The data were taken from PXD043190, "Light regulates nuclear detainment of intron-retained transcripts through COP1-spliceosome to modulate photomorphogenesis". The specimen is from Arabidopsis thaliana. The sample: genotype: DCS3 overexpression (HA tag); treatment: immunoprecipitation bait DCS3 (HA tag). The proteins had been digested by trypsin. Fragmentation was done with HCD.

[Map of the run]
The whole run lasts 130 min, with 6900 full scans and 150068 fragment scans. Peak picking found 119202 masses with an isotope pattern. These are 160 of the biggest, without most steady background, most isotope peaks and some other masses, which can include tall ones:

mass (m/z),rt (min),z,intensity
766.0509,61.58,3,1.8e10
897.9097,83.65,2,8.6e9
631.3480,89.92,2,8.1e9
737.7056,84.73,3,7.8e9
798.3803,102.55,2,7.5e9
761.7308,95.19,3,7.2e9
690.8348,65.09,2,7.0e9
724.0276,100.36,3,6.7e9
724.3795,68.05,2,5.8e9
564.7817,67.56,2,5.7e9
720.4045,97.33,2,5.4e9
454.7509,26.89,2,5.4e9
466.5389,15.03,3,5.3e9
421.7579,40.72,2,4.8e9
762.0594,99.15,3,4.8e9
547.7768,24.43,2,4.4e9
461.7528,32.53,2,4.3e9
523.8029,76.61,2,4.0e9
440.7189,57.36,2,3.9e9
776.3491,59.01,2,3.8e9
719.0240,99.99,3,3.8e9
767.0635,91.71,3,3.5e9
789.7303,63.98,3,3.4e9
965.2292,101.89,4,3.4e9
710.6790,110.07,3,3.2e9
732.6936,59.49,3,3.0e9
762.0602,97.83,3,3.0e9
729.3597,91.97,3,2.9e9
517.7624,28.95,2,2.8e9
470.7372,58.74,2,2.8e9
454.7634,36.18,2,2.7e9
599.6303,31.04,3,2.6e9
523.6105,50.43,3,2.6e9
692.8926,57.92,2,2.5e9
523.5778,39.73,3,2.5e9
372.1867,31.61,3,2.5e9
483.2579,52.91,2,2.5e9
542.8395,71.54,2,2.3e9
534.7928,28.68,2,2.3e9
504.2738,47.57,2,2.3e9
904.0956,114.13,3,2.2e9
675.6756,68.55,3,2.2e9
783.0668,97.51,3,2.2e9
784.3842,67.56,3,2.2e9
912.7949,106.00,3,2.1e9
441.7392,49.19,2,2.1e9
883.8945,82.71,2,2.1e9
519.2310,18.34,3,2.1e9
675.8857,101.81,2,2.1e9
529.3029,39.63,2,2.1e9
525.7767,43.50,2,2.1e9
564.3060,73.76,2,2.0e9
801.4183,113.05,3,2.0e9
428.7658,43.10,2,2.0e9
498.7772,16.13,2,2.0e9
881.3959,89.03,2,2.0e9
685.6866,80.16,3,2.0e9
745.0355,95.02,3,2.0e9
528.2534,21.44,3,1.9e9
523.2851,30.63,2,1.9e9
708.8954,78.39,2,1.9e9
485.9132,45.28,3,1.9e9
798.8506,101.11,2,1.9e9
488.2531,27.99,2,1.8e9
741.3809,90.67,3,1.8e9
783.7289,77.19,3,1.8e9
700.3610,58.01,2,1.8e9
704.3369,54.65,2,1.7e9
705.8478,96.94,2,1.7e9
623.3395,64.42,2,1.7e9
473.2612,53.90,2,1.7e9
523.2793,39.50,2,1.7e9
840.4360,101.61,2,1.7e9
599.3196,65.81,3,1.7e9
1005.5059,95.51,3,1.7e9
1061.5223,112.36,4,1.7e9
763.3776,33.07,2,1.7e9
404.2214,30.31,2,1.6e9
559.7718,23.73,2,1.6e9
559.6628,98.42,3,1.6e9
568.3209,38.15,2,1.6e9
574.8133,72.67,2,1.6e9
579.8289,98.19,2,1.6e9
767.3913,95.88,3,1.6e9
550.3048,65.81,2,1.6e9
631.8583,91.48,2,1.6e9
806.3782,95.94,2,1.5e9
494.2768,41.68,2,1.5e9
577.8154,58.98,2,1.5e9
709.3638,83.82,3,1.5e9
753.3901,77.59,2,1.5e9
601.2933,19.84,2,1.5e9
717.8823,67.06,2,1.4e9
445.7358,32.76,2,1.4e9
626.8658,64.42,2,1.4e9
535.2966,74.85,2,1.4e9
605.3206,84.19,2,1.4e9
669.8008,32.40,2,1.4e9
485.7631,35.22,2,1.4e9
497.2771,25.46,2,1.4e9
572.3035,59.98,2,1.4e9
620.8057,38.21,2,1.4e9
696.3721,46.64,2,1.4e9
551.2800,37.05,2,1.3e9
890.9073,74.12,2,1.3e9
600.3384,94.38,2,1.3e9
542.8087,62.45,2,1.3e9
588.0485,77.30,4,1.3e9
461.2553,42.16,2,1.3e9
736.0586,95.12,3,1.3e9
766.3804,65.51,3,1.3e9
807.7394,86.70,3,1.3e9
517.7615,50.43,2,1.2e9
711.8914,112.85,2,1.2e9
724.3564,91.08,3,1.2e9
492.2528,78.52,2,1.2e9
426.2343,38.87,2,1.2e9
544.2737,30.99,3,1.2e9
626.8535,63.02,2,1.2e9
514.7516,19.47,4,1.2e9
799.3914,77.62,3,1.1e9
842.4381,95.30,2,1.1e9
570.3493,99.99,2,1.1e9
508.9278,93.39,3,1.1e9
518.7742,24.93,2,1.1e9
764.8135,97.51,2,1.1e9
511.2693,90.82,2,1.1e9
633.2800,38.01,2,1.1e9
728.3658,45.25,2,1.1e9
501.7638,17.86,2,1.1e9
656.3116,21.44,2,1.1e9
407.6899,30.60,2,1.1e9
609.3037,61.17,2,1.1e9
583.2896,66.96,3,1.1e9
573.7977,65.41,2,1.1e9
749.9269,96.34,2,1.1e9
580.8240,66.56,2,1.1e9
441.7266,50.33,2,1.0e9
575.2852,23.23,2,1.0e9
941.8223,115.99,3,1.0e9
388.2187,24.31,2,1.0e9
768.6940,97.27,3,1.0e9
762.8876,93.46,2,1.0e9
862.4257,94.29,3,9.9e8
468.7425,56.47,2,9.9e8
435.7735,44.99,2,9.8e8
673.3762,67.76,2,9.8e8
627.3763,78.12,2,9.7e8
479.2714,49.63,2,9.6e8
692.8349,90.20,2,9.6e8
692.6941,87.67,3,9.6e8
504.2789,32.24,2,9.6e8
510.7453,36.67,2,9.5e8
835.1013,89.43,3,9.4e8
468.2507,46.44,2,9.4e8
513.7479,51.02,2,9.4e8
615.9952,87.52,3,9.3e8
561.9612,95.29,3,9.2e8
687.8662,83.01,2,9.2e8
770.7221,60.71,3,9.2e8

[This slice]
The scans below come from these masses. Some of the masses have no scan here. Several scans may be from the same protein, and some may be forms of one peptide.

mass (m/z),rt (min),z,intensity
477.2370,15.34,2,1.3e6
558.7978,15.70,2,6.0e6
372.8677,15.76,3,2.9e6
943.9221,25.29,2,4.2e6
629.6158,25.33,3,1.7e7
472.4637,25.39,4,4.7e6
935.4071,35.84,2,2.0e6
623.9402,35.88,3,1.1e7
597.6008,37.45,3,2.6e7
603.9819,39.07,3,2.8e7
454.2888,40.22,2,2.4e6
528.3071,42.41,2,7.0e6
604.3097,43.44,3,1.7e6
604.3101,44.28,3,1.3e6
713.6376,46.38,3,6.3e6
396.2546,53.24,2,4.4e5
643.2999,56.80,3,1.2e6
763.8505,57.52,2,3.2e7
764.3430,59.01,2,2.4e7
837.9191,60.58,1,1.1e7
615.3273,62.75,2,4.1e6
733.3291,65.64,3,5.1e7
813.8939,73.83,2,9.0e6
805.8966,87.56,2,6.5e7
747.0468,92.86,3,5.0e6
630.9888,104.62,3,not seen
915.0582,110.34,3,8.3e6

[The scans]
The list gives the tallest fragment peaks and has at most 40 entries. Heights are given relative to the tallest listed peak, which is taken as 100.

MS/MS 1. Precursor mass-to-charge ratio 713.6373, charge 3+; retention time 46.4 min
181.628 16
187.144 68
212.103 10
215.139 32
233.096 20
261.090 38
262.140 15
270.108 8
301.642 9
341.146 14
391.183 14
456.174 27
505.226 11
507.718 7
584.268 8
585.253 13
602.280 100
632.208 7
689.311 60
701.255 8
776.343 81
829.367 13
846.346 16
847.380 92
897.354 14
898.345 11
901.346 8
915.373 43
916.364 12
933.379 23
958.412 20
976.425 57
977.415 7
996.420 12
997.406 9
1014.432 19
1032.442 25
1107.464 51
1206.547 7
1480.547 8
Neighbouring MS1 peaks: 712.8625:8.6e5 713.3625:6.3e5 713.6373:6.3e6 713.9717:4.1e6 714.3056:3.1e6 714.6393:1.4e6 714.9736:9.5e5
Best match: TLTEGDNDSVMEASSPNEDK
Chance of being right: 0.99
Source protein: U5 small nuclear ribonucleoprotein TSSC4 (At5g13970, A0A5S9Y4B0)
Marked peaks:
- 262.14: y2
- 391.18: y3
- 505.23: y4
- 602.28: y5
- 301.64: y5 2+
- 689.31: y6
- 776.34: y7
- 847.38: y8
- 976.43: y9
- 1107.46: y10
- 215.14: b2
- 846.35: b8
- 933.38: b9
- 1032.44: b10
- 584.27: y5-H2O
- 585.25: y5-NH3
- 829.37: y8-H2O
- 958.41: y9-H2O
- 915.37: b9-H2O
- 916.36: b9-NH3
- 1014.43: b10-H2O
- 187.14: a2
- 212.10: int(PN)
- 233.10: int(ME-CO)
- 261.09: int(ME)
- 341.15: int(PNE)
- 456.17: int(PNED)

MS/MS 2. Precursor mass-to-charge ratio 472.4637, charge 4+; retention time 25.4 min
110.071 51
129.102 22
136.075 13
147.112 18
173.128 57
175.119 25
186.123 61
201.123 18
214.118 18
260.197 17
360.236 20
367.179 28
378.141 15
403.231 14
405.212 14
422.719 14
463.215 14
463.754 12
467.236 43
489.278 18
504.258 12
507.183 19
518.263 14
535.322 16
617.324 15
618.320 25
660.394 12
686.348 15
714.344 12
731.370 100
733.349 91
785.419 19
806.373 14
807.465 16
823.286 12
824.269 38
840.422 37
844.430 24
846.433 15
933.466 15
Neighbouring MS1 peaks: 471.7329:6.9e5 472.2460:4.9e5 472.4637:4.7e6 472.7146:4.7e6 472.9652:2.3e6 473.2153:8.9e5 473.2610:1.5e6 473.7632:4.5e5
Best match: QEHESDDLSIDEEKGR
Chance of being right: 0.90
Source protein: U5 small nuclear ribonucleoprotein TSSC4 (At5g13970, A0A5S9Y4B0)
Marked peaks:
- 175.12: y1
- 360.24: y3
- 489.28: y4
- 618.32: y5
- 733.35: y6
- 367.18: y6 2+
- 846.43: y7
- 933.47: y8
- 467.24: y8 2+
- 806.37: y14-H2O 2+
- 378.14: b3-NH3
- 507.18: b4-NH3
- 823.29: b7-H2O
- 824.27: b7-NH3
- 173.13: int(LS-CO)
- 186.12: int(KG)
- 201.12: int(LS)
- 110.07: immonium H

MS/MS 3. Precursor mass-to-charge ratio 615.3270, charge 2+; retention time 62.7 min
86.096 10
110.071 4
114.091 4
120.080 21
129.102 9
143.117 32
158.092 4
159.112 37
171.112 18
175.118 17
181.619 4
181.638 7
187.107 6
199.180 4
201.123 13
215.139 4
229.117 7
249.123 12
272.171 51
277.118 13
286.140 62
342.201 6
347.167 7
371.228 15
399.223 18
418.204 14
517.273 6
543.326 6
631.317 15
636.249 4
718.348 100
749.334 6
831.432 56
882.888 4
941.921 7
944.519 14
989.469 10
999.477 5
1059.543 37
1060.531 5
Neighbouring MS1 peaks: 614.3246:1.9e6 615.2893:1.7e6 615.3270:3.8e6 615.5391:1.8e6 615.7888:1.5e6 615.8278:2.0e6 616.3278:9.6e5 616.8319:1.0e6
Best match: GLEVLGNKDER
Chance of being right: 0.90
Source protein: hypothetical protein (AT9943_LOCUS10295, A0A7G2EIX0)
Marked peaks:
- 175.12: y1
- 718.35: y6
- 831.43: y7
- 1059.54: y9
- 171.11: b2
- 399.22: b4
- 158.09: y1-NH3
- 143.12: a2
- 371.23: a4
- 201.12: int(EV-CO)
- 229.12: int(EV)
- 342.20: int(LEV)
- 86.10: immonium L/I

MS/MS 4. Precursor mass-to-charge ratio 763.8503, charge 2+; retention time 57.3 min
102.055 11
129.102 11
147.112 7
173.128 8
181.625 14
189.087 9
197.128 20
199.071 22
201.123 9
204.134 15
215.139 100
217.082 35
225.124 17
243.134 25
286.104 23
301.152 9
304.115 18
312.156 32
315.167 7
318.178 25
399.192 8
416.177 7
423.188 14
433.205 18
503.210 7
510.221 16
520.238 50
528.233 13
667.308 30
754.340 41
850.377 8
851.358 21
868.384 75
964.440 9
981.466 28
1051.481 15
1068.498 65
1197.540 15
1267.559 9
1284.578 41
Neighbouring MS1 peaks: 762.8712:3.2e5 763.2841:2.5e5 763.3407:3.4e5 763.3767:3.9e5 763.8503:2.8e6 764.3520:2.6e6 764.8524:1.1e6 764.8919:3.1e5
Best match: ELSESLNSFSDNGK
Chance of being right: 0.99
Source protein: U5 small nuclear ribonucleoprotein TSSC4 (At5g13970, A0A5S9Y4B0)
Marked peaks:
- 147.11: y1
- 204.13: y2
- 318.18: y3
- 433.21: y4
- 520.24: y5
- 667.31: y6
- 754.34: y7
- 868.38: y8
- 981.47: y9
- 1068.50: y10
- 1197.54: y11
- 1284.58: y12
- 243.13: b2
- 129.10: y1-H2O
- 301.15: y3-NH3
- 416.18: y4-NH3
- 503.21: y5-NH3
- 850.38: y8-H2O
- 851.36: y8-NH3
- 964.44: y9-NH3
- 1051.48: y10-NH3
- 1267.56: y12-NH3
- 225.12: b2-H2O
- 312.16: b3-H2O
- 528.23: b5-H2O
- 102.06: a1
- 215.14: a2
- 173.13: int(LS-CO)
- 189.09: int(SE-CO)
- 199.07: int(SE-H2O)
- 201.12: int(LS)
- 217.08: int(SE)
- 286.10: int(SES-H2O)
- 304.12: int(SES)
- 315.17: int(SLN)

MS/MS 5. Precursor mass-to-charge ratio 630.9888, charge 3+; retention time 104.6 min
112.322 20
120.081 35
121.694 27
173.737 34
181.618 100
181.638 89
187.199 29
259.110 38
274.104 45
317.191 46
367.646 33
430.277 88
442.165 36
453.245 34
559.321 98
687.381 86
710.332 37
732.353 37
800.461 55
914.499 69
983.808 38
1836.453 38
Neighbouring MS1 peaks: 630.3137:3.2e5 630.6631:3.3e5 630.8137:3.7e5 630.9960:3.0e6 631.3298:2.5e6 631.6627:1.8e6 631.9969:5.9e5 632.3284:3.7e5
Best match: ENSFLGTDINLQELAAR
Chance of being right: 0.90
Source protein: Vesicle-fusing ATPase (NSF, Q9M0Y8)
Marked peaks:
- 317.19: y3
- 430.28: y4
- 559.32: y5
- 687.38: y6
- 800.46: y7
- 914.50: y8
- 274.10: int(GTD)
- 120.08: immonium F

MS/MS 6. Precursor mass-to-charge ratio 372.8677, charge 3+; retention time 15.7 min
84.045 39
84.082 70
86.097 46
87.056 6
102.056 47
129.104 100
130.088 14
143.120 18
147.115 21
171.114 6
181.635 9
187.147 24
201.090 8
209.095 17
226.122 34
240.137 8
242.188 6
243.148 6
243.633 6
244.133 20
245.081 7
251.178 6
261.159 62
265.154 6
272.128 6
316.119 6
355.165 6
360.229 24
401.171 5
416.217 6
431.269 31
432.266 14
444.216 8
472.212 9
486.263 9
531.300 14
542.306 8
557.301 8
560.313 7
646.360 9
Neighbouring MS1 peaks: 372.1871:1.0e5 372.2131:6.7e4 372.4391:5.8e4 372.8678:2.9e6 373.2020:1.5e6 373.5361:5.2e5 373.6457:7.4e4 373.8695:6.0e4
Best match: LKEDAEAVNK
Chance of being right: 0.99
Source protein: U5 small nuclear ribonucleoprotein TSSC4 (At5g13970, A0A5S9Y4B0)
Marked peaks:
- 147.12: y1
- 261.16: y2
- 360.23: y3
- 431.27: y4
- 560.31: y5
- 242.19: b2
- 486.26: b4
- 243.63: b4 2+
- 557.30: b5
- 129.10: y1-H2O
- 130.09: y1-NH3
- 243.15: y2-H2O
- 244.13: y2-NH3
- 542.31: y5-H2O
- 272.13: int(AEA)
- 316.12: int(EDA)
- 444.22: int(KEDA)
- 84.05: immonium E-H2O
- 84.08: immonium K-NH3
- 86.10: immonium L/I
- 87.06: immonium N
- 102.06: immonium E

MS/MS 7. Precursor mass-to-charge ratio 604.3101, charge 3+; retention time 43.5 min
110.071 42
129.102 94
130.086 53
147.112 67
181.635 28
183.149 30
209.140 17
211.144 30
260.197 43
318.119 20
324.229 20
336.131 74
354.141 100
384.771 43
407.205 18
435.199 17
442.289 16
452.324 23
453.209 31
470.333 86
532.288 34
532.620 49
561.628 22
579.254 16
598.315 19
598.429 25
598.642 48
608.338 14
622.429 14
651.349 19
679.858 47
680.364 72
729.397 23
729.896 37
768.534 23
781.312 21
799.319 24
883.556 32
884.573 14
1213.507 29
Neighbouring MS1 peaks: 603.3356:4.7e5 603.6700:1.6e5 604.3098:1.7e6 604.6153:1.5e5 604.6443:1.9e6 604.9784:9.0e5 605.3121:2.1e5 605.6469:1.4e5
Best match: ESHVGSSDEN(deam)GLKPILK
Chance of being right: 0.99
Source protein: U5 small nuclear ribonucleoprotein TSSC4 (At5g13970, A0A5S9Y4B0)
Marked peaks:
- 147.11: y1
- 260.20: y2
- 470.33: y4
- 598.43: y5
- 768.53: y7
- 384.77: y7 2+
- 883.56: y8
- 442.29: y8 2+
- 651.35: y12 2+
- 679.86: y13 2+
- 729.40: y14 2+
- 532.29: y15 3+
- 354.14: b3
- 453.21: b4
- 799.32: b8
- 1213.51: b12
- 129.10: y1-H2O
- 130.09: y1-NH3
- 452.32: y4-H2O
- 336.13: b3-H2O
- 435.20: b4-H2O
- 579.25: b6-H2O
- 781.31: b8-H2O
- 598.32: parent-H2O 3+
- 598.64: parent-NH3 3+
- 183.15: int(PI-CO)
- 211.14: int(PI)
- 324.23: int(PIL)
- 110.07: immonium H
- 532.62: y15 3+ isotope
- 680.36: y13 2+ isotope
- 729.90: y14 2+ isotope

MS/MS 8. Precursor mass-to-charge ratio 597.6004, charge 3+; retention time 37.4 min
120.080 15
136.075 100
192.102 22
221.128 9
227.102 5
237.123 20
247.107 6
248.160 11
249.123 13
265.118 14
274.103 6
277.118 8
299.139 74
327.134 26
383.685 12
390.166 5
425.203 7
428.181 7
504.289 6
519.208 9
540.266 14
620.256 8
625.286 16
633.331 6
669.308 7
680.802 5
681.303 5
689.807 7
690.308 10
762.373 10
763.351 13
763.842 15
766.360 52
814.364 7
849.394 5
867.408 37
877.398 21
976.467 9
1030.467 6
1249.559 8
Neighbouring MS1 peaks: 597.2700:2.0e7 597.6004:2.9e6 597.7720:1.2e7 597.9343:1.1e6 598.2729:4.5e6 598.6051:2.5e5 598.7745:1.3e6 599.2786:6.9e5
Best match: YTFESGEVDEESNRK at M+1
Chance of being right: 0.99
Source protein: U5 small nuclear ribonucleoprotein TSSC4 (At5g13970, A0A5S9Y4B0)
Marked peaks:
- 504.29: y4
- 633.33: y5
- 762.37: y6
- 877.40: y7
- 976.47: y8
- 1249.56: y11
- 625.29: y11 2+
- 689.81: y12 2+
- 265.12: b2
- 680.80: y12-H2O 2+
- 247.11: b2-H2O
- 237.12: a2
- 221.13: int(TF-CO)
- 249.12: int(TF)
- 274.10: int(ESG)
- 277.12: int(FE)
- 120.08: immonium F
- 136.08: immonium Y
- 681.30: y12-H2O 2+ isotope
- 690.31: y12 2+ isotope

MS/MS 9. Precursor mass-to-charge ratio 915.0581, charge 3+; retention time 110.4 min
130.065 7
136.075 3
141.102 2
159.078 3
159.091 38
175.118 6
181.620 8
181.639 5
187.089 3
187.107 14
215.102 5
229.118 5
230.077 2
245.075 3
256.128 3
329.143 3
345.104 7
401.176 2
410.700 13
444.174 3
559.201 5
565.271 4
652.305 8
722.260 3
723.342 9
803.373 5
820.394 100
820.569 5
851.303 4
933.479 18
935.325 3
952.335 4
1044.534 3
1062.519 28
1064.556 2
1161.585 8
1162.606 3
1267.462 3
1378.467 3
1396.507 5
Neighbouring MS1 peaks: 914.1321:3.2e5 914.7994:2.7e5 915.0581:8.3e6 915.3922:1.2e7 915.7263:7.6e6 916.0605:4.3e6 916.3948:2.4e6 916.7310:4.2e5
Best match: DVNDDYETEADEWVELPASFNER
Chance of being right: 0.99
Source protein: U5 small nuclear ribonucleoprotein TSSC4 (At5g13970, A0A5S9Y4B0)
Marked peaks:
- 175.12: y1
- 565.27: y4
- 652.31: y5
- 723.34: y6
- 820.39: y7
- 410.70: y7 2+
- 933.48: y8
- 1062.52: y9
- 1161.59: y10
- 215.10: b2
- 329.14: b3
- 444.17: b4
- 559.20: b5
- 722.26: b6
- 851.30: b7
- 1267.46: b11
- 1396.51: b12
- 401.18: y3-NH3
- 803.37: y7-NH3
- 935.33: b8-NH3
- 187.11: a2
- 229.12: int(VE)
- 230.08: int(ND)
- 245.08: int(DE)
- 256.13: int(PAS)
- 345.10: int(NDD)
- 136.08: immonium Y
- 159.09: immonium W

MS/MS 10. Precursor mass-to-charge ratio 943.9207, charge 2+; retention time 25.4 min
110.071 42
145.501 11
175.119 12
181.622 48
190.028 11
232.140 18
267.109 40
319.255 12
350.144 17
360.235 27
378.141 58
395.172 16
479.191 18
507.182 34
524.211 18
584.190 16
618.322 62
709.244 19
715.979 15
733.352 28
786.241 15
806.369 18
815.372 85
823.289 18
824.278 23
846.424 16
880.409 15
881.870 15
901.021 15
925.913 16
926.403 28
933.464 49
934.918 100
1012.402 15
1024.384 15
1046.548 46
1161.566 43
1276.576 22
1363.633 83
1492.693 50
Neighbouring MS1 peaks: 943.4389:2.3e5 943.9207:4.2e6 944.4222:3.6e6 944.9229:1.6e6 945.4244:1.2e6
Same neutral mass as scan 2, at another charge and at about the same time. Shared peaks include scan 2's y1, y3, y5, y6, y7 and y8.
Best match: QEHESDDLSIDEEKGR
Chance of being right: 0.99
Source protein: U5 small nuclear ribonucleoprotein TSSC4 (At5g13970, A0A5S9Y4B0)
Marked peaks:
- 175.12: y1
- 232.14: y2
- 360.24: y3
- 618.32: y5
- 733.35: y6
- 846.42: y7
- 933.46: y8
- 1046.55: y9
- 1161.57: y10
- 1363.63: y12
- 1492.69: y13
- 815.37: y14 2+
- 395.17: b3
- 524.21: b4
- 806.37: y14-H2O 2+
- 378.14: b3-NH3
- 507.18: b4-NH3
- 709.24: b6-NH3
- 823.29: b7-H2O
- 824.28: b7-NH3
- 1024.38: b9-NH3
- 934.92: parent-H2O 2+
- 267.11: int(EH)
- 110.07: immonium H

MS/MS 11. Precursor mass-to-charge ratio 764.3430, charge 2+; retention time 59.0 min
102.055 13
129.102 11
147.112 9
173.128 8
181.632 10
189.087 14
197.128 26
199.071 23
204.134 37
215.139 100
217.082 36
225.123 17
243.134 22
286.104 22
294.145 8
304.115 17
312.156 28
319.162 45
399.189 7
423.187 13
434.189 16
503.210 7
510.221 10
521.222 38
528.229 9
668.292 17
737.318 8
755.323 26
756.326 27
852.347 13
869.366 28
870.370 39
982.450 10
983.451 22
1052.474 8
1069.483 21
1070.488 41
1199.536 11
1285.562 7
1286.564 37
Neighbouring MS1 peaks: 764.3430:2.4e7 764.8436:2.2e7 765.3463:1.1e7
Relative to scan 4, the neutral mass is about 0.99 Da heavier. Shared peaks include that scan's b2, y1 and y2. Shifted by that mass: scan 4's y3 to 319.16, y4 to 434.19, y5 to 521.22, y6 to 668.29, y7 to 755.32.
Best match: ELSESLNSFSDN(deam)GK
Chance of being right: 0.99
Source protein: U5 small nuclear ribonucleoprotein TSSC4 (At5g13970, A0A5S9Y4B0)
Marked peaks:
- 147.11: y1
- 204.13: y2
- 319.16: y3
- 434.19: y4
- 521.22: y5
- 668.29: y6
- 755.32: y7
- 869.37: y8
- 982.45: y9
- 1069.48: y10
- 1285.56: y12
- 243.13: b2
- 129.10: y1-H2O
- 503.21: y5-H2O
- 737.32: y7-H2O
- 852.35: y8-NH3
- 225.12: b2-H2O
- 312.16: b3-H2O
- 528.23: b5-H2O
- 102.06: a1
- 215.14: a2
- 189.09: int(SE-CO)
- 199.07: int(SE-H2O)
- 217.08: int(SE)
- 286.10: int(SES-H2O)
- 304.12: int(SES)

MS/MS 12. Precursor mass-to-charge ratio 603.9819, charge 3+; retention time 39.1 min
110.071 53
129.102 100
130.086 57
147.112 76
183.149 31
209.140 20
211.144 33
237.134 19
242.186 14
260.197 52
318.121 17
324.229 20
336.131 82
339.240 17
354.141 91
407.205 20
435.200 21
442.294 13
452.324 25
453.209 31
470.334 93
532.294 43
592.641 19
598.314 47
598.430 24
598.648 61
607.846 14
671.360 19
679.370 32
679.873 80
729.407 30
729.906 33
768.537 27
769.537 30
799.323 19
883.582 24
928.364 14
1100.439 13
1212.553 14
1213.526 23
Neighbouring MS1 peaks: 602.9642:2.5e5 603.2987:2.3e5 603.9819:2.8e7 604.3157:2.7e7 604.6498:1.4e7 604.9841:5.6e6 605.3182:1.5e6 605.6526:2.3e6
Against scan 7, the neutral mass is about 0.98 Da lighter. Shared peaks include that scan's b3, b4, b8, y1, y2, y4, y5 and y7. Moved by the same mass, divided by the ion's charge: that scan's y13 2+ to 679.37.
Best match: ESHVGSSDENGLKPILK
Chance of being right: 0.99
Source protein: U5 small nuclear ribonucleoprotein TSSC4 (At5g13970, A0A5S9Y4B0)
Marked peaks:
- 147.11: y1
- 260.20: y2
- 470.33: y4
- 598.43: y5
- 768.54: y7
- 679.37: y13 2+
- 354.14: b3
- 453.21: b4
- 799.32: b8
- 928.36: b9
- 129.10: y1-H2O
- 130.09: y1-NH3
- 242.19: y2-H2O
- 452.32: y4-H2O
- 336.13: b3-H2O
- 435.20: b4-H2O
- 598.31: parent-NH3 3+
- 183.15: int(PI-CO)
- 209.14: int(HV-CO)
- 211.14: int(PI)
- 237.13: int(HV)
- 324.23: int(PIL)
- 339.24: int(LKP)
- 110.07: immonium H
- 598.65: parent-NH3 3+ isotope

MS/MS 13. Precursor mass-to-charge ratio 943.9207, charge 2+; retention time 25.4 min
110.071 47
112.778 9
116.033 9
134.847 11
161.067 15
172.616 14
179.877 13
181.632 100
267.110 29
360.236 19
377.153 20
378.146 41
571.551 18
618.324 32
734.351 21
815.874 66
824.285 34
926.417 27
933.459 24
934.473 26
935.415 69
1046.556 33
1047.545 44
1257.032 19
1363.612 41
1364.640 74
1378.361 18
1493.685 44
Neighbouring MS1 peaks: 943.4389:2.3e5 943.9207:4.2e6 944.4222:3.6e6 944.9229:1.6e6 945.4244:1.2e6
Same precursor as scan 10 and at about the same time. The peaks in common include scan 10's y3, y5, y8, y9 and y12.
Best match: QEHESDDLSIDEEKGR
Chance of being right: 0.90
Source protein: U5 small nuclear ribonucleoprotein TSSC4 (At5g13970, A0A5S9Y4B0)
Marked peaks:
- 360.24: y3
- 618.32: y5
- 933.46: y8
- 1046.56: y9
- 1363.61: y12
- 377.15: b3-H2O
- 378.15: b3-NH3
- 824.29: b7-NH3
- 935.42: parent-NH3 2+
- 110.07: immonium H

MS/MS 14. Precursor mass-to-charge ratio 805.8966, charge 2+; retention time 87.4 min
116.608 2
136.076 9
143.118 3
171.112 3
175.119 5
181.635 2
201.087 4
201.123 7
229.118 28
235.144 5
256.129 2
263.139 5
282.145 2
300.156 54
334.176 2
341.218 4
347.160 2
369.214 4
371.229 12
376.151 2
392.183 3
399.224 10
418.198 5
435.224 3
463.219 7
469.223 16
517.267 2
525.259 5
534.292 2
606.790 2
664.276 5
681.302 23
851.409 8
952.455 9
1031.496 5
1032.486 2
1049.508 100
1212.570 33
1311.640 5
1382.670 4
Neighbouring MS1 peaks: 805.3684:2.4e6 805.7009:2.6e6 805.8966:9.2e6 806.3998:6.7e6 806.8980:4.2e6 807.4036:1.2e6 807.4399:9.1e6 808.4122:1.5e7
Best match: VEAVYPTGIPDYMR
Chance of being right: 0.99
Source protein: U5 small nuclear ribonucleoprotein TSSC4 (At5g13970, A0A5S9Y4B0)
Marked peaks:
- 175.12: y1
- 469.22: y3
- 681.30: y5
- 851.41: y7
- 952.46: y8
- 1049.51: y9
- 525.26: y9 2+
- 1212.57: y10
- 606.79: y10 2+
- 1311.64: y11
- 1382.67: y12
- 229.12: b2
- 300.16: b3
- 399.22: b4
- 664.28: y5-NH3
- 1031.50: y9-H2O
- 1032.49: y9-NH3
- 282.15: b3-H2O
- 201.12: a2
- 371.23: a4
- 143.12: int(AV-CO)
- 171.11: int(AV)
- 201.09: int(EA)
- 235.14: int(VY-CO)
- 256.13: int(PTG)
- 263.14: int(VY)
- 334.18: int(AVY)
- 369.21: int(PTGI)
- 376.15: int(PDY)
- 463.22: int(EAVY)
- 136.08: immonium Y

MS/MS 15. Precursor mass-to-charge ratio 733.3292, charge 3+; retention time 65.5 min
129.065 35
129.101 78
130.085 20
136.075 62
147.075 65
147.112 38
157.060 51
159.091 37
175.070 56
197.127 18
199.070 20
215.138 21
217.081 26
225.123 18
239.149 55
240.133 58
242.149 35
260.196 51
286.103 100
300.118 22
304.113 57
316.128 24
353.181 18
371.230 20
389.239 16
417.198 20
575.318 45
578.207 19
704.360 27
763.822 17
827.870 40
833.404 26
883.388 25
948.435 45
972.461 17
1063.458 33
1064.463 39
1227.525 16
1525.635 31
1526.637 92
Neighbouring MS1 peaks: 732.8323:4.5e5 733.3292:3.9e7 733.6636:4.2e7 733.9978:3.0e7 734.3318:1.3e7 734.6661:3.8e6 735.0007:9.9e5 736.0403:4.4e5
Best match: SSELQKPSDYDDEEWEIK
Chance of being right: 0.99
Source protein: U5 small nuclear ribonucleoprotein TSSC4 (At5g13970, A0A5S9Y4B0)
Marked peaks:
- 147.11: y1
- 260.20: y2
- 389.24: y3
- 575.32: y4
- 704.36: y5
- 833.40: y6
- 948.44: y7
- 1063.46: y8
- 1525.64: y12
- 175.07: b2
- 304.11: b3
- 417.20: b4
- 972.46: b9
- 129.10: y1-H2O
- 130.09: y1-NH3
- 371.23: y3-H2O
- 157.06: b2-H2O
- 286.10: b3-H2O
- 147.08: a2
- 199.07: int(SE-H2O)
- 217.08: int(SE)
- 242.15: int(LQ)
- 300.12: int(PSD)
- 316.13: int(EW)
- 578.21: int(PSDYD)
- 136.08: immonium Y
- 159.09: immonium W
- 1064.46: y8 isotope

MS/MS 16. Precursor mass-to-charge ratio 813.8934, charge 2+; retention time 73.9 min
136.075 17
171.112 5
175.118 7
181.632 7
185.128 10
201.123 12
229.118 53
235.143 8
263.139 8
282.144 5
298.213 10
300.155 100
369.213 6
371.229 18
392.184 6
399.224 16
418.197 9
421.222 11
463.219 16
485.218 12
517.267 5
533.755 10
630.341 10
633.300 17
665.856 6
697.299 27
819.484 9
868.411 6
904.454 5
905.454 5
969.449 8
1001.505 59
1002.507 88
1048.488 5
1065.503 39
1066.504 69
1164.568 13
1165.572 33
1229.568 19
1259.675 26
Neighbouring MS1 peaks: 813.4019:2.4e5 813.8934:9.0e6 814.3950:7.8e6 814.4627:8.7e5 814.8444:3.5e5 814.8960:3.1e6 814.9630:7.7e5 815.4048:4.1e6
Against scan 14, this peptide measures about 15.99 Da heavier. The peaks in common include that scan's b2, b3, b4 and y1. Moved by the same mass: that scan's y3 to 485.22, y5 to 697.30, y9 to 1065.50.
Best match: VEAVYPTGIPDYM(ox)R
Chance of being right: 0.99
Source protein: U5 small nuclear ribonucleoprotein TSSC4 (At5g13970, A0A5S9Y4B0)
Marked peaks:
- 175.12: y1
- 485.22: y3
- 697.30: y5
- 1065.50: y9
- 229.12: b2
- 300.16: b3
- 399.22: b4
- 421.22: y3-CH4SO
- 633.30: y5-CH4SO
- 904.45: y8-CH4SO
- 1001.51: y9-CH4SO
- 1164.57: y10-CH4SO
- 282.14: b3-H2O
- 201.12: a2
- 371.23: a4
- 369.21: int(PTGI)
- 463.22: int(EAVY)
- 136.08: immonium Y
- 905.45: y8-CH4SO isotope

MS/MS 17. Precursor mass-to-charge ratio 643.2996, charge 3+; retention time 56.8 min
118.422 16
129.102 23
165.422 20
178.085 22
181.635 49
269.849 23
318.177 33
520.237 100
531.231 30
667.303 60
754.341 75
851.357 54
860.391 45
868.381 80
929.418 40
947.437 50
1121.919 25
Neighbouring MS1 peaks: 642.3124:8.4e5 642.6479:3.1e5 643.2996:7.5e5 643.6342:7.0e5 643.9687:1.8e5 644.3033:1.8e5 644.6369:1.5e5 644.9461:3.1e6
Against scan 4, this peptide measures about 401.19 Da heavier. The peaks in common include scan 4's y3, y5, y6, y7 and y8.
Best match: SGEKELSESLNSFSDNGK
Chance of being right: 0.90
Source protein: U5 small nuclear ribonucleoprotein TSSC4 (At5g13970, A0A5S9Y4B0)
Marked peaks:
- 318.18: y3
- 520.24: y5
- 667.30: y6
- 754.34: y7
- 868.38: y8
- 531.23: b5
- 860.39: b8
- 947.44: b9
- 129.10: y1-H2O
- 851.36: y8-NH3
- 929.42: b9-H2O

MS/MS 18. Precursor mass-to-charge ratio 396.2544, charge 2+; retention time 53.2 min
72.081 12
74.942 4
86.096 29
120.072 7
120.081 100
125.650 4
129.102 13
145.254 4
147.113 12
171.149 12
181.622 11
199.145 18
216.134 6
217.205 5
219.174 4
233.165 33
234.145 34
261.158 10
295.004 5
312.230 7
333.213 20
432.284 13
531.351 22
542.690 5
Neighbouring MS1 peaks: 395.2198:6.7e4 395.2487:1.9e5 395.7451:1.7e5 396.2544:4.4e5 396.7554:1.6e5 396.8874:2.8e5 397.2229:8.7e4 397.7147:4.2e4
Best match: FLVVVSK
Chance of being right: 0.98
Source protein: hypothetical protein (AT9943_LOCUS10295, A0A7G2EIX0)
Marked peaks:
- 147.11: y1
- 234.15: y2
- 333.21: y3
- 432.28: y4
- 531.35: y5
- 261.16: b2
- 129.10: y1-H2O
- 216.13: y2-H2O
- 233.17: a2
- 171.15: int(VV-CO)
- 199.15: int(VV)
- 312.23: int(LVV)
- 72.08: immonium V
- 86.10: immonium L/I
- 120.08: immonium F

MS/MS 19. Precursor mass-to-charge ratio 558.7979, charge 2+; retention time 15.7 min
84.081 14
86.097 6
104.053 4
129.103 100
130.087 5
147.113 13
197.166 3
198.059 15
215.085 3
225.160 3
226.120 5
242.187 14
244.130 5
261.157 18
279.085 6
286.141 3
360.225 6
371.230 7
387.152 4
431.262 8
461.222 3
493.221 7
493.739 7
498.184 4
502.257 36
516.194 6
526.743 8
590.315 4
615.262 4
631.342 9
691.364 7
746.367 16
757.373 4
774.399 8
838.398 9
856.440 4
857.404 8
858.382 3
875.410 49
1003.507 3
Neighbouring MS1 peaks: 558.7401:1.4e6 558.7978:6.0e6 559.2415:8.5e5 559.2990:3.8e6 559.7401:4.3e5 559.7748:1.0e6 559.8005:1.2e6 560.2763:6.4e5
The same neutral mass as scan 6, at another charge and at about the same time. The peaks in common include that scan's b2, y1, y2, y3 and y4.
Best match: LKEDAEAVNK
Chance of being right: 0.99
Source protein: U5 small nuclear ribonucleoprotein TSSC4 (At5g13970, A0A5S9Y4B0)
Marked peaks:
- 147.11: y1
- 261.16: y2
- 360.23: y3
- 431.26: y4
- 631.34: y6
- 746.37: y7
- 875.41: y8
- 1003.51: y9
- 502.26: y9 2+
- 242.19: b2
- 371.23: b3
- 757.37: b7
- 856.44: b8
- 129.10: y1-H2O
- 130.09: y1-NH3
- 244.13: y2-NH3
- 857.40: y8-H2O
- 858.38: y8-NH3
- 493.74: y9-NH3 2+
- 225.16: b2-NH3
- 387.15: int(DAEA)
- 84.08: immonium K-NH3
- 86.10: immonium L/I

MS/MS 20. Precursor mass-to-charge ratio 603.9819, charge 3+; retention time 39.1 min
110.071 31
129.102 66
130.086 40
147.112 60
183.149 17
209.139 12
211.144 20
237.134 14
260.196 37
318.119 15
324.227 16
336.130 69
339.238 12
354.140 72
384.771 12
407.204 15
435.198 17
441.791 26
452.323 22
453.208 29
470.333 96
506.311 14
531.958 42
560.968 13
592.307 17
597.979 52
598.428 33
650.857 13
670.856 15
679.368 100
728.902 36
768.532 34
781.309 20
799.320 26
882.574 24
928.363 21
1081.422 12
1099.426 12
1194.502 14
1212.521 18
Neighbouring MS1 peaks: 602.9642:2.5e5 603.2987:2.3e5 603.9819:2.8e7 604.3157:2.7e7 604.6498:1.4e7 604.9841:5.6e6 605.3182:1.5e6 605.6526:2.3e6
Same precursor as scan 12 and at about the same time. Shared peaks include scan 12's b8, b9, y1, y2, y4, y5, y7 and y13 2+.
Best match: ESHVGSSDENGLKPILK
Chance of being right: 0.99
Source protein: U5 small nuclear ribonucleoprotein TSSC4 (At5g13970, A0A5S9Y4B0)
Marked peaks:
- 147.11: y1
- 260.20: y2
- 470.33: y4
- 598.43: y5
- 768.53: y7
- 384.77: y7 2+
- 882.57: y8
- 441.79: y8 2+
- 506.31: y9 2+
- 650.86: y12 2+
- 679.37: y13 2+
- 728.90: y14 2+
- 531.96: y15 3+
- 560.97: y16 3+
- 354.14: b3
- 453.21: b4
- 799.32: b8
- 928.36: b9
- 1099.43: b11
- 1212.52: b12
- 129.10: y1-H2O
- 130.09: y1-NH3
- 452.32: y4-H2O
- 670.86: y13-NH3 2+
- 336.13: b3-H2O
- 435.20: b4-H2O
- 781.31: b8-H2O
- 1081.42: b11-H2O
- 1194.50: b12-H2O
- 597.98: parent-H2O 3+
- 183.15: int(PI-CO)
- 209.14: int(HV-CO)
- 211.14: int(PI)
- 237.13: int(HV)
- 324.23: int(PIL)
- 339.24: int(LKP)
- 110.07: immonium H

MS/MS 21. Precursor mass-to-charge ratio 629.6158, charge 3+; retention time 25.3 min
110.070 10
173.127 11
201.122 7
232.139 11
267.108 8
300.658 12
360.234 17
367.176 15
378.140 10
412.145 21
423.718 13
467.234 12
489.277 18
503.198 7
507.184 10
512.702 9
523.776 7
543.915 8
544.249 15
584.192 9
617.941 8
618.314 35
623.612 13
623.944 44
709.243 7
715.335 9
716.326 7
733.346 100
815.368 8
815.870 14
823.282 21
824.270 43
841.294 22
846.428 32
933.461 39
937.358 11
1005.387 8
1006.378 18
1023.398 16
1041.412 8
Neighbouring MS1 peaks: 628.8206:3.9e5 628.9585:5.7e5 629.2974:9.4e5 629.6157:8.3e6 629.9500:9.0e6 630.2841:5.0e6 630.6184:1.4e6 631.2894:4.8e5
The same neutral mass as scan 2, in a different charge state and at about the same time. Recurring here: scan 2's y3, y4, y5, y6, y6 2+, y7, y8 and y8 2+.
Best match: QEHESDDLSIDEEKGR
Chance of being right: 0.99
Source protein: U5 small nuclear ribonucleoprotein TSSC4 (At5g13970, A0A5S9Y4B0)
Marked peaks:
- 232.14: y2
- 360.23: y3
- 489.28: y4
- 618.31: y5
- 733.35: y6
- 367.18: y6 2+
- 846.43: y7
- 423.72: y7 2+
- 933.46: y8
- 467.23: y8 2+
- 523.78: y9 2+
- 815.37: y14 2+
- 543.92: y14 3+
- 841.29: b7
- 1041.41: b9
- 300.66: y5-H2O 2+
- 715.34: y6-H2O
- 378.14: b3-NH3
- 507.18: b4-NH3
- 709.24: b6-NH3
- 823.28: b7-H2O
- 824.27: b7-NH3
- 412.15: b7-H2O 2+
- 937.36: b8-NH3
- 1023.40: b9-H2O
- 623.61: parent-H2O 3+
- 623.94: parent-NH3 3+
- 173.13: int(LS-CO)
- 201.12: int(LS)
- 267.11: int(EH)
- 110.07: immonium H
- 544.25: y14 3+ isotope
- 815.87: y14 2+ isotope

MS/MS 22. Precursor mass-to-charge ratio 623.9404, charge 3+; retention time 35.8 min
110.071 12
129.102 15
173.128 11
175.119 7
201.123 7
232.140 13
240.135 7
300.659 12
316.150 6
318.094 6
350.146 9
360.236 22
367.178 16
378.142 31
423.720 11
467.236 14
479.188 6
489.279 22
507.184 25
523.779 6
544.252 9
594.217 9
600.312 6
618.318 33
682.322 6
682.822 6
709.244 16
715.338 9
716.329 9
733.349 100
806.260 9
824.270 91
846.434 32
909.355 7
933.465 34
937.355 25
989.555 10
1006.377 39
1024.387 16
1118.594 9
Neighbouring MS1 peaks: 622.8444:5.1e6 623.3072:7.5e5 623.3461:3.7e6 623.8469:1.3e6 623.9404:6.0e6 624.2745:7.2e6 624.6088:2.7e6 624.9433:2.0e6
Compared with scan 21, this peptide measures about 17.03 Da lighter. Recurring here: that scan's y5, y6, y6 2+, y7, y7 2+, y8, y8 2+ and y9 2+. Shifted by that mass: that scan's b7 to 824.27, b9 to 1024.39.
Best match: (pyro)-QEHESDDLSIDEEKGR
Chance of being right: 0.99
Source protein: U5 small nuclear ribonucleoprotein TSSC4 (At5g13970, A0A5S9Y4B0)
Marked peaks:
- 175.12: y1
- 232.14: y2
- 360.24: y3
- 489.28: y4
- 618.32: y5
- 733.35: y6
- 367.18: y6 2+
- 846.43: y7
- 423.72: y7 2+
- 933.47: y8
- 467.24: y8 2+
- 523.78: y9 2+
- 682.32: y12 2+
- 378.14: b3
- 507.18: b4
- 594.22: b5
- 709.24: b6
- 824.27: b7
- 937.36: b8
- 1024.39: b9
- 600.31: y5-H2O
- 300.66: y5-H2O 2+
- 715.34: y6-H2O
- 716.33: y6-NH3
- 806.26: b7-H2O
- 1006.38: b9-H2O
- 350.15: a3
- 479.19: a4
- 909.36: a8
- 173.13: int(LS-CO)
- 201.12: int(LS)
- 316.15: int(DLS)
- 318.09: int(SDD)
- 110.07: immonium H
- 682.82: y12 2+ isotope

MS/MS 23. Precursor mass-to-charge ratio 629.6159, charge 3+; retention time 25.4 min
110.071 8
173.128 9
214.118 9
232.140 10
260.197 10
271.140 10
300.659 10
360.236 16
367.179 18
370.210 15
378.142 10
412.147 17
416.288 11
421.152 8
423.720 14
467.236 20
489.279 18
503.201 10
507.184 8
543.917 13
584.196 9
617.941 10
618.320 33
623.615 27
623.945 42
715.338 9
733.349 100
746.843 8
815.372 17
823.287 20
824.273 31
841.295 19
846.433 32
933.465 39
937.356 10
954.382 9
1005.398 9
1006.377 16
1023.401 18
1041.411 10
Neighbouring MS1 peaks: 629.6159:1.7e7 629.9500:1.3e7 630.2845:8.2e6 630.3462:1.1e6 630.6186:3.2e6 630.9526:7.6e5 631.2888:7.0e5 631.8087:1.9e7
Same neutral mass as scan 2, at another charge and at about the same time. Shared peaks include that scan's y3, y4, y5, y6, y6 2+, y7, y8 and y8 2+.
Best match: QEHESDDLSIDEEKGR
Chance of being right: 0.99
Source protein: U5 small nuclear ribonucleoprotein TSSC4 (At5g13970, A0A5S9Y4B0)
Marked peaks:
- 232.14: y2
- 360.24: y3
- 489.28: y4
- 618.32: y5
- 733.35: y6
- 367.18: y6 2+
- 846.43: y7
- 423.72: y7 2+
- 933.47: y8
- 467.24: y8 2+
- 746.84: y13 2+
- 815.37: y14 2+
- 543.92: y14 3+
- 841.30: b7
- 421.15: b7 2+
- 954.38: b8
- 1041.41: b9
- 300.66: y5-H2O 2+
- 715.34: y6-H2O
- 378.14: b3-NH3
- 507.18: b4-NH3
- 823.29: b7-H2O
- 824.27: b7-NH3
- 412.15: b7-H2O 2+
- 937.36: b8-NH3
- 1023.40: b9-H2O
- 623.62: parent-H2O 3+
- 623.95: parent-NH3 3+
- 110.07: immonium H

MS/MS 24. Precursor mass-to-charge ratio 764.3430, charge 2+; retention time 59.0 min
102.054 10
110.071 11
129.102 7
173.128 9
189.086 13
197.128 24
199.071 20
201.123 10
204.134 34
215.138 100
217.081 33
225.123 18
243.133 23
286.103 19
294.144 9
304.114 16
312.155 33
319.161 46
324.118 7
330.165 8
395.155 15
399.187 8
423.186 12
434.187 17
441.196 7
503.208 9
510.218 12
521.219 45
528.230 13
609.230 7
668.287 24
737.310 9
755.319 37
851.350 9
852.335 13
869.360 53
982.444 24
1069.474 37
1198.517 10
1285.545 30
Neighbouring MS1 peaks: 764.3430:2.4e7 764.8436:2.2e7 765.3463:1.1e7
Same precursor as scan 11 and at about the same time. Shared peaks include that scan's y4, y5, y6, y7, y8, y9, y10 and y12.
Best match: ELSESLNSFSDN(deam)GK
Chance of being right: 0.99
Source protein: U5 small nuclear ribonucleoprotein TSSC4 (At5g13970, A0A5S9Y4B0)
Marked peaks:
- 204.13: y2
- 319.16: y3
- 434.19: y4
- 521.22: y5
- 668.29: y6
- 755.32: y7
- 869.36: y8
- 982.44: y9
- 1069.47: y10
- 1198.52: y11
- 1285.55: y12
- 243.13: b2
- 330.17: b3
- 129.10: y1-H2O
- 503.21: y5-H2O
- 737.31: y7-H2O
- 851.35: y8-H2O
- 852.34: y8-NH3
- 225.12: b2-H2O
- 312.16: b3-H2O
- 441.20: b4-H2O
- 528.23: b5-H2O
- 102.05: a1
- 215.14: a2
- 173.13: int(LS-CO)
- 189.09: int(SE-CO)
- 199.07: int(SE-H2O)
- 201.12: int(LS)
- 217.08: int(SE)
- 286.10: int(SES-H2O)
- 304.11: int(SES)

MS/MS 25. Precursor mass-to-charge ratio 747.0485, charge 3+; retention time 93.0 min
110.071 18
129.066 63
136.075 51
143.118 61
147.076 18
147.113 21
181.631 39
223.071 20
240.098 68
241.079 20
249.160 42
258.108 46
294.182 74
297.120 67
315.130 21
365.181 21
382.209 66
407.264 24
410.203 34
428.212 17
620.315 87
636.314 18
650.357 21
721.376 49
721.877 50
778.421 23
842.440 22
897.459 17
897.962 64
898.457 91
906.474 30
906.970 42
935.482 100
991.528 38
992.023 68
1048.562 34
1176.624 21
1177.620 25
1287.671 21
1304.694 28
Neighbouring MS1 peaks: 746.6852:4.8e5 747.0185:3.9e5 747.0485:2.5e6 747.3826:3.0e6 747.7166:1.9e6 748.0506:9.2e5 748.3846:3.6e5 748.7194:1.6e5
Best match: EQGIQEIHQQIGEVNEIFK
Chance of being right: 0.99
Source protein: Syntaxin-22 (SYP22, P93654)
Marked peaks:
- 147.11: y1
- 294.18: y2
- 407.26: y3
- 650.36: y5
- 935.48: y8
- 1048.56: y9
- 1176.62: y10
- 1304.69: y11
- 721.38: y12 2+
- 842.44: y14 2+
- 906.47: y15 2+
- 991.53: y17 2+
- 258.11: b2
- 315.13: b3
- 428.21: b4
- 1287.67: y11-NH3
- 897.46: y15-H2O 2+
- 897.96: y15-NH3 2+
- 240.10: b2-H2O
- 241.08: b2-NH3
- 297.12: b3-H2O
- 410.20: b4-H2O
- 110.07: immonium H
- 721.88: y12 2+ isotope
- 898.46: y15-NH3 2+ isotope
- 906.97: y15 2+ isotope
- 992.02: y17 2+ isotope
- 1177.62: y10 isotope

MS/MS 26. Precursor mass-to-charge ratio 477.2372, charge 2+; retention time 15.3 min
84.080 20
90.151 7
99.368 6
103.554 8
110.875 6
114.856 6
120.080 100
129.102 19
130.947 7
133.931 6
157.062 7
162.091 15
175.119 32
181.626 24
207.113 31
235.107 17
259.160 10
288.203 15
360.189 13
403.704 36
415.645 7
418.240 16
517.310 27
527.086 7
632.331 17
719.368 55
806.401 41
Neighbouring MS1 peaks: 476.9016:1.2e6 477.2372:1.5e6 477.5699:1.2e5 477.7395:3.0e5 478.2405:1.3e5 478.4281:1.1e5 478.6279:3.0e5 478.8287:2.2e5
Best match: FSSDVKDR
Chance of being right: 0.99
Source protein: U5 small nuclear ribonucleoprotein TSSC4 (At5g13970, A0A5S9Y4B0)
Marked peaks:
- 175.12: y1
- 418.24: y3
- 517.31: y4
- 259.16: y4 2+
- 632.33: y5
- 719.37: y6
- 360.19: y6 2+
- 806.40: y7
- 403.70: y7 2+
- 235.11: b2
- 207.11: a2
- 84.08: immonium K-NH3
- 120.08: immonium F

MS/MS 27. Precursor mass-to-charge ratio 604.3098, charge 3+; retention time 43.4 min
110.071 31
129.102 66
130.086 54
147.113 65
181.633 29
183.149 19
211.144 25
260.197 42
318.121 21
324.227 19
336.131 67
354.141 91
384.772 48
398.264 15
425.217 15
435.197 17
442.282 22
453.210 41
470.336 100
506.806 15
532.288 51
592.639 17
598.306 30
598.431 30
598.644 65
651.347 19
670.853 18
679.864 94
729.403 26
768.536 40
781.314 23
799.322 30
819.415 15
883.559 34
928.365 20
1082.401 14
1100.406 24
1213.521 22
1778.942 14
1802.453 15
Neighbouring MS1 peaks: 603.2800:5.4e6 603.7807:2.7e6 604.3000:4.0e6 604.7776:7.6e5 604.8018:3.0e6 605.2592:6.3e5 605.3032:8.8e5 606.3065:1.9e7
The same precursor as scan 7 and at about the same time. Recurring here: scan 7's y7, y7 2+, y8, y8 2+, y12 2+, y13 2+, y14 2+ and y15 3+.
Best match: ESHVGSSDEN(deam)GLKPILK
Chance of being right: 0.99
Source protein: U5 small nuclear ribonucleoprotein TSSC4 (At5g13970, A0A5S9Y4B0)
Marked peaks:
- 147.11: y1
- 260.20: y2
- 470.34: y4
- 598.43: y5
- 768.54: y7
- 384.77: y7 2+
- 883.56: y8
- 442.28: y8 2+
- 506.81: y9 2+
- 651.35: y12 2+
- 679.86: y13 2+
- 729.40: y14 2+
- 532.29: y15 3+
- 354.14: b3
- 453.21: b4
- 799.32: b8
- 928.37: b9
- 1100.41: b11
- 129.10: y1-H2O
- 130.09: y1-NH3
- 670.85: y13-H2O 2+
- 336.13: b3-H2O
- 435.20: b4-H2O
- 781.31: b8-H2O
- 1082.40: b11-H2O
- 425.22: a4
- 598.31: parent-H2O 3+
- 598.64: parent-NH3 3+
- 183.15: int(PI-CO)
- 211.14: int(PI)
- 324.23: int(PIL)
- 110.07: immonium H

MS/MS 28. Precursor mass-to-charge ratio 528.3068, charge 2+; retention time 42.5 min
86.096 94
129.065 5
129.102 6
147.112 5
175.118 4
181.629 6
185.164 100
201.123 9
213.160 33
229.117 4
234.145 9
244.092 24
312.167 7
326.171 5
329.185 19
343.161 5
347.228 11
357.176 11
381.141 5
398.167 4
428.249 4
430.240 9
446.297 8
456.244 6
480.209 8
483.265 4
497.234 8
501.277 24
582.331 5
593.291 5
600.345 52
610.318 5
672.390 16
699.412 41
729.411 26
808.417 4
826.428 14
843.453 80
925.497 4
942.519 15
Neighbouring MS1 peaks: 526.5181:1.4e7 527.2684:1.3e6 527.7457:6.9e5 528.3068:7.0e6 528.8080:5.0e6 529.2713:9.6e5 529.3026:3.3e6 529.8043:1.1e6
Best match: IVNGPEVLSK
Chance of being right: 0.99
Source protein: Vesicle-fusing ATPase (NSF, Q9M0Y8)
Marked peaks:
- 147.11: y1
- 234.15: y2
- 347.23: y3
- 446.30: y4
- 672.39: y6
- 729.41: y7
- 843.45: y8
- 942.52: y9
- 213.16: b2
- 610.32: b6
- 129.10: y1-H2O
- 826.43: y8-NH3
- 925.50: y9-NH3
- 593.29: b6-NH3
- 185.16: a2
- 201.12: int(LS)
- 229.12: int(EV)
- 326.17: int(PEV)
- 398.17: int(NGPE)
- 86.10: immonium L/I
Likely also present: GADIVVATPGR [z=2] - b2 129.07, y1 175.12, b3 244.09, b4 357.18, y4 430.24, b5 456.24, y5 501.28, y6 600.35, y7 699.41

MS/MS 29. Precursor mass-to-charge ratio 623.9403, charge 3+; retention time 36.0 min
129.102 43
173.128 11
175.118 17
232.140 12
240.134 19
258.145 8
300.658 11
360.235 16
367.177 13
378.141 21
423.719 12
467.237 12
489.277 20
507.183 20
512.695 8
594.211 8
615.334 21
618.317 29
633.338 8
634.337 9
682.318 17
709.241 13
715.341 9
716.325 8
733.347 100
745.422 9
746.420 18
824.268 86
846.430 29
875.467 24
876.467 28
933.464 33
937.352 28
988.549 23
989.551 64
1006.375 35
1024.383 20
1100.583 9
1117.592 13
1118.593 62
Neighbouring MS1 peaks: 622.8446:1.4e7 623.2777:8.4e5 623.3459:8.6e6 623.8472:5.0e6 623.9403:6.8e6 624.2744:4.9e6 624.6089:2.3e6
Same precursor as scan 22 and at about the same time. Shared peaks include that scan's y5, y6, y6 2+, y7, y7 2+, y8, y8 2+ and y12 2+.
Best match: (pyro)-QEHESDDLSIDEEKGR
Chance of being right: 0.99
Source protein: U5 small nuclear ribonucleoprotein TSSC4 (At5g13970, A0A5S9Y4B0)
Marked peaks:
- 175.12: y1
- 232.14: y2
- 360.24: y3
- 489.28: y4
- 618.32: y5
- 733.35: y6
- 367.18: y6 2+
- 846.43: y7
- 423.72: y7 2+
- 933.46: y8
- 467.24: y8 2+
- 682.32: y12 2+
- 378.14: b3
- 507.18: b4
- 594.21: b5
- 709.24: b6
- 824.27: b7
- 937.35: b8
- 1024.38: b9
- 512.70: b9 2+
- 300.66: y5-H2O 2+
- 715.34: y6-H2O
- 716.33: y6-NH3
- 1006.38: b9-H2O
- 240.13: int(EK-H2O)
- 258.15: int(EK)

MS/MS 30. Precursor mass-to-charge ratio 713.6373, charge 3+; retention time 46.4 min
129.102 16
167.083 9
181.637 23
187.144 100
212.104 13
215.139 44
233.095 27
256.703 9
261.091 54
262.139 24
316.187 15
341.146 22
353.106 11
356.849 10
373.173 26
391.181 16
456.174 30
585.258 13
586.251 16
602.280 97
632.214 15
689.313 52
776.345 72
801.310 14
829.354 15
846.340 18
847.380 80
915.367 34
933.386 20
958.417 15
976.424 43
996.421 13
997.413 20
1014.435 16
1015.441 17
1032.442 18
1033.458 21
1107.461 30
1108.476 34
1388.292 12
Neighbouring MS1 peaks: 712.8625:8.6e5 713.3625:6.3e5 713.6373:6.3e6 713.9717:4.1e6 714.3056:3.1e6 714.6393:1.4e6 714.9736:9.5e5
The same precursor as scan 1 and at about the same time. Shared peaks include that scan's y2, y3, y5, y6, y7, y8, y9 and y10.
Best match: TLTEGDNDSVMEASSPNEDK
Chance of being right: 0.99
Source protein: U5 small nuclear ribonucleoprotein TSSC4 (At5g13970, A0A5S9Y4B0)
Marked peaks:
- 262.14: y2
- 391.18: y3
- 602.28: y5
- 689.31: y6
- 776.35: y7
- 847.38: y8
- 976.42: y9
- 1107.46: y10
- 215.14: b2
- 316.19: b3
- 846.34: b8
- 933.39: b9
- 1032.44: b10
- 129.10: y1-H2O
- 373.17: y3-H2O
- 585.26: y5-NH3
- 829.35: y8-H2O
- 958.42: y9-H2O
- 915.37: b9-H2O
- 1014.44: b10-H2O
- 187.14: a2
- 212.10: int(PN)
- 233.10: int(ME-CO)
- 261.09: int(ME)
- 341.15: int(PNE)
- 456.17: int(PNED)
- 1015.44: b10-H2O isotope

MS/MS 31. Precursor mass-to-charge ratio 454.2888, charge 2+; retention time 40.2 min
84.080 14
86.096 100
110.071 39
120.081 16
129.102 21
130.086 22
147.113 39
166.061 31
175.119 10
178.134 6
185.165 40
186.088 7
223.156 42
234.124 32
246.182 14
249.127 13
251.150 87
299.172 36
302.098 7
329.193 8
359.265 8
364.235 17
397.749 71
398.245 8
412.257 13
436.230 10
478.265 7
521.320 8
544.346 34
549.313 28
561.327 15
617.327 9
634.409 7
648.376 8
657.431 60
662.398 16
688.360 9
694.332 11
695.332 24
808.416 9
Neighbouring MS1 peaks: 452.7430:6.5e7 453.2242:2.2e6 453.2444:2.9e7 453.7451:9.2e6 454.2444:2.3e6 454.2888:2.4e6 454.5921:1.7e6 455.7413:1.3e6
Best match: LHIGQLVK
Chance of being right: 0.99
Source protein: Syntaxin-22 (SYP22, P93654)
Marked peaks:
- 147.11: y1
- 246.18: y2
- 359.27: y3
- 544.35: y5
- 657.43: y6
- 397.75: y7 2+
- 251.15: b2
- 364.24: b3
- 549.31: b5
- 662.40: b6
- 129.10: y1-H2O
- 130.09: y1-NH3
- 223.16: a2
- 521.32: a5
- 186.09: int(GQ)
- 299.17: int(IGQ)
- 412.26: int(IGQL)
- 436.23: int(HIGQ)
- 84.08: immonium K-NH3
- 86.10: immonium L/I
- 110.07: immonium H

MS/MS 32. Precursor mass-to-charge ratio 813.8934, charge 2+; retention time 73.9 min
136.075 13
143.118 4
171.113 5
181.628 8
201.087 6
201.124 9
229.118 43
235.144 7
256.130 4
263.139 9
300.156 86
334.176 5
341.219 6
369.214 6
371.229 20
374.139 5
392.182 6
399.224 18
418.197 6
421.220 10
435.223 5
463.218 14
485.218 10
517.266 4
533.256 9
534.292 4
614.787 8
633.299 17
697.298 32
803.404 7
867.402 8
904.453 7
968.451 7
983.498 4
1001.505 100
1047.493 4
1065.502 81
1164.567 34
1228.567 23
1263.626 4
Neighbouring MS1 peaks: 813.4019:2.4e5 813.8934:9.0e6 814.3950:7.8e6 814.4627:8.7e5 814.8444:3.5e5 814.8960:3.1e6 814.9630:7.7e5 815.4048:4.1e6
The same precursor as scan 16 and at about the same time. The peaks in common include that scan's b2, b3, b4, y3, y5 and y9.
Best match: VEAVYPTGIPDYM(ox)R
Chance of being right: 0.99
Source protein: U5 small nuclear ribonucleoprotein TSSC4 (At5g13970, A0A5S9Y4B0)
Marked peaks:
- 485.22: y3
- 697.30: y5
- 867.40: y7
- 968.45: y8
- 1065.50: y9
- 533.26: y9 2+
- 1228.57: y10
- 614.79: y10 2+
- 229.12: b2
- 300.16: b3
- 399.22: b4
- 421.22: y3-CH4SO
- 633.30: y5-CH4SO
- 803.40: y7-CH4SO
- 904.45: y8-CH4SO
- 1001.51: y9-CH4SO
- 1047.49: y9-H2O
- 1164.57: y10-CH4SO
- 201.12: a2
- 371.23: a4
- 143.12: int(AV-CO)
- 171.11: int(AV)
- 201.09: int(EA)
- 235.14: int(VY-CO)
- 256.13: int(PTG)
- 263.14: int(VY)
- 334.18: int(AVY)
- 369.21: int(PTGI)
- 463.22: int(EAVY)
- 136.08: immonium Y

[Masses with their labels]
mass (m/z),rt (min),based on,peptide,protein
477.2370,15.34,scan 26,FSSDVKDR,U5 small nuclear ribonucleoprotein TSSC4 (A0A5S9Y4B0)
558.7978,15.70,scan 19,LKEDAEAVNK,U5 small nuclear ribonucleoprotein TSSC4 (A0A5S9Y4B0)
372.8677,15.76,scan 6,LKEDAEAVNK,U5 small nuclear ribonucleoprotein TSSC4 (A0A5S9Y4B0)
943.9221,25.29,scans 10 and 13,QEHESDDLSIDEEKGR,U5 small nuclear ribonucleoprotein TSSC4 (A0A5S9Y4B0)
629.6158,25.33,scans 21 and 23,QEHESDDLSIDEEKGR,U5 small nuclear ribonucleoprotein TSSC4 (A0A5S9Y4B0)
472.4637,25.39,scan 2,QEHESDDLSIDEEKGR,U5 small nuclear ribonucleoprotein TSSC4 (A0A5S9Y4B0)
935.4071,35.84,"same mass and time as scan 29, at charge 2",(pyro)-QEHESDDLSIDEEKGR,U5 small nuclear ribonucleoprotein TSSC4 (A0A5S9Y4B0)
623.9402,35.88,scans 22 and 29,(pyro)-QEHESDDLSIDEEKGR,U5 small nuclear ribonucleoprotein TSSC4 (A0A5S9Y4B0)
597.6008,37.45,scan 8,YTFESGEVDEESNRK at M+1,U5 small nuclear ribonucleoprotein TSSC4 (A0A5S9Y4B0)
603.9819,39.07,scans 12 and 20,ESHVGSSDENGLKPILK,U5 small nuclear ribonucleoprotein TSSC4 (A0A5S9Y4B0)
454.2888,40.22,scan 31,LHIGQLVK,SYP22
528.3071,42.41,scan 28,IVNGPEVLSK,NSF
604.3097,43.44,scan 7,ESHVGSSDEN(deam)GLKPILK,U5 small nuclear ribonucleoprotein TSSC4 (A0A5S9Y4B0)
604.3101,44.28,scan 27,ESHVGSSDEN(deam)GLKPILK,U5 small nuclear ribonucleoprotein TSSC4 (A0A5S9Y4B0)
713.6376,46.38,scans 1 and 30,TLTEGDNDSVMEASSPNEDK,U5 small nuclear ribonucleoprotein TSSC4 (A0A5S9Y4B0)
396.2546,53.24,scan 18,FLVVVSK,hypothetical protein (A0A7G2EIX0)
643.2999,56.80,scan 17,SGEKELSESLNSFSDNGK,U5 small nuclear ribonucleoprotein TSSC4 (A0A5S9Y4B0)
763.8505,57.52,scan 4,ELSESLNSFSDNGK,U5 small nuclear ribonucleoprotein TSSC4 (A0A5S9Y4B0)
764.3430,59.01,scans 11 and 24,ELSESLNSFSDN(deam)GK,U5 small nuclear ribonucleoprotein TSSC4 (A0A5S9Y4B0)
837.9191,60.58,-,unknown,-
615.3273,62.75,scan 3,GLEVLGNKDER,hypothetical protein (A0A7G2EIX0)
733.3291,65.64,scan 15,SSELQKPSDYDDEEWEIK,U5 small nuclear ribonucleoprotein TSSC4 (A0A5S9Y4B0)
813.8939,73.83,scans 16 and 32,VEAVYPTGIPDYM(ox)R,U5 small nuclear ribonucleoprotein TSSC4 (A0A5S9Y4B0)
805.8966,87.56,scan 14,VEAVYPTGIPDYMR,U5 small nuclear ribonucleoprotein TSSC4 (A0A5S9Y4B0)
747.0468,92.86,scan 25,EQGIQEIHQQIGEVNEIFK,SYP22
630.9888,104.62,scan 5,ENSFLGTDINLQELAAR,NSF
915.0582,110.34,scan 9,DVNDDYETEADEWVELPASFNER,U5 small nuclear ribonucleoprotein TSSC4 (A0A5S9Y4B0)

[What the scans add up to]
- Scans 1, 2, 4, 6, 7, 8, 9, 10, 11, 12, 13, 14, 15, 16, 17, 19, 20, 21, 22, 23, 24, 26, 27, 29, 30 and 32: 11 peptides of U5 small nuclear ribonucleoprotein TSSC4 (At5g13970, A0A5S9Y4B0). These scans cover residues 43-94, 127-149, 164-173, 210-226, 243-284 and 292-306 of its 404 residues.
- Scans 3 and 18: 2 peptides of hypothetical protein (AT9943_LOCUS10295, A0A7G2EIX0). These scans cover residues 1132-1142 and 1496-1502 of its 3277 residues.
- Scans 5 and 28: 2 peptides of Vesicle-fusing ATPase (NSF, Q9M0Y8). These scans cover residues 281-290 and 413-429 of its 742 residues.
- Scans 25 and 31: 2 peptides of Syntaxin-22 (SYP22, P93654). These scans cover residues 67-74 and 182-200 of its 268 residues.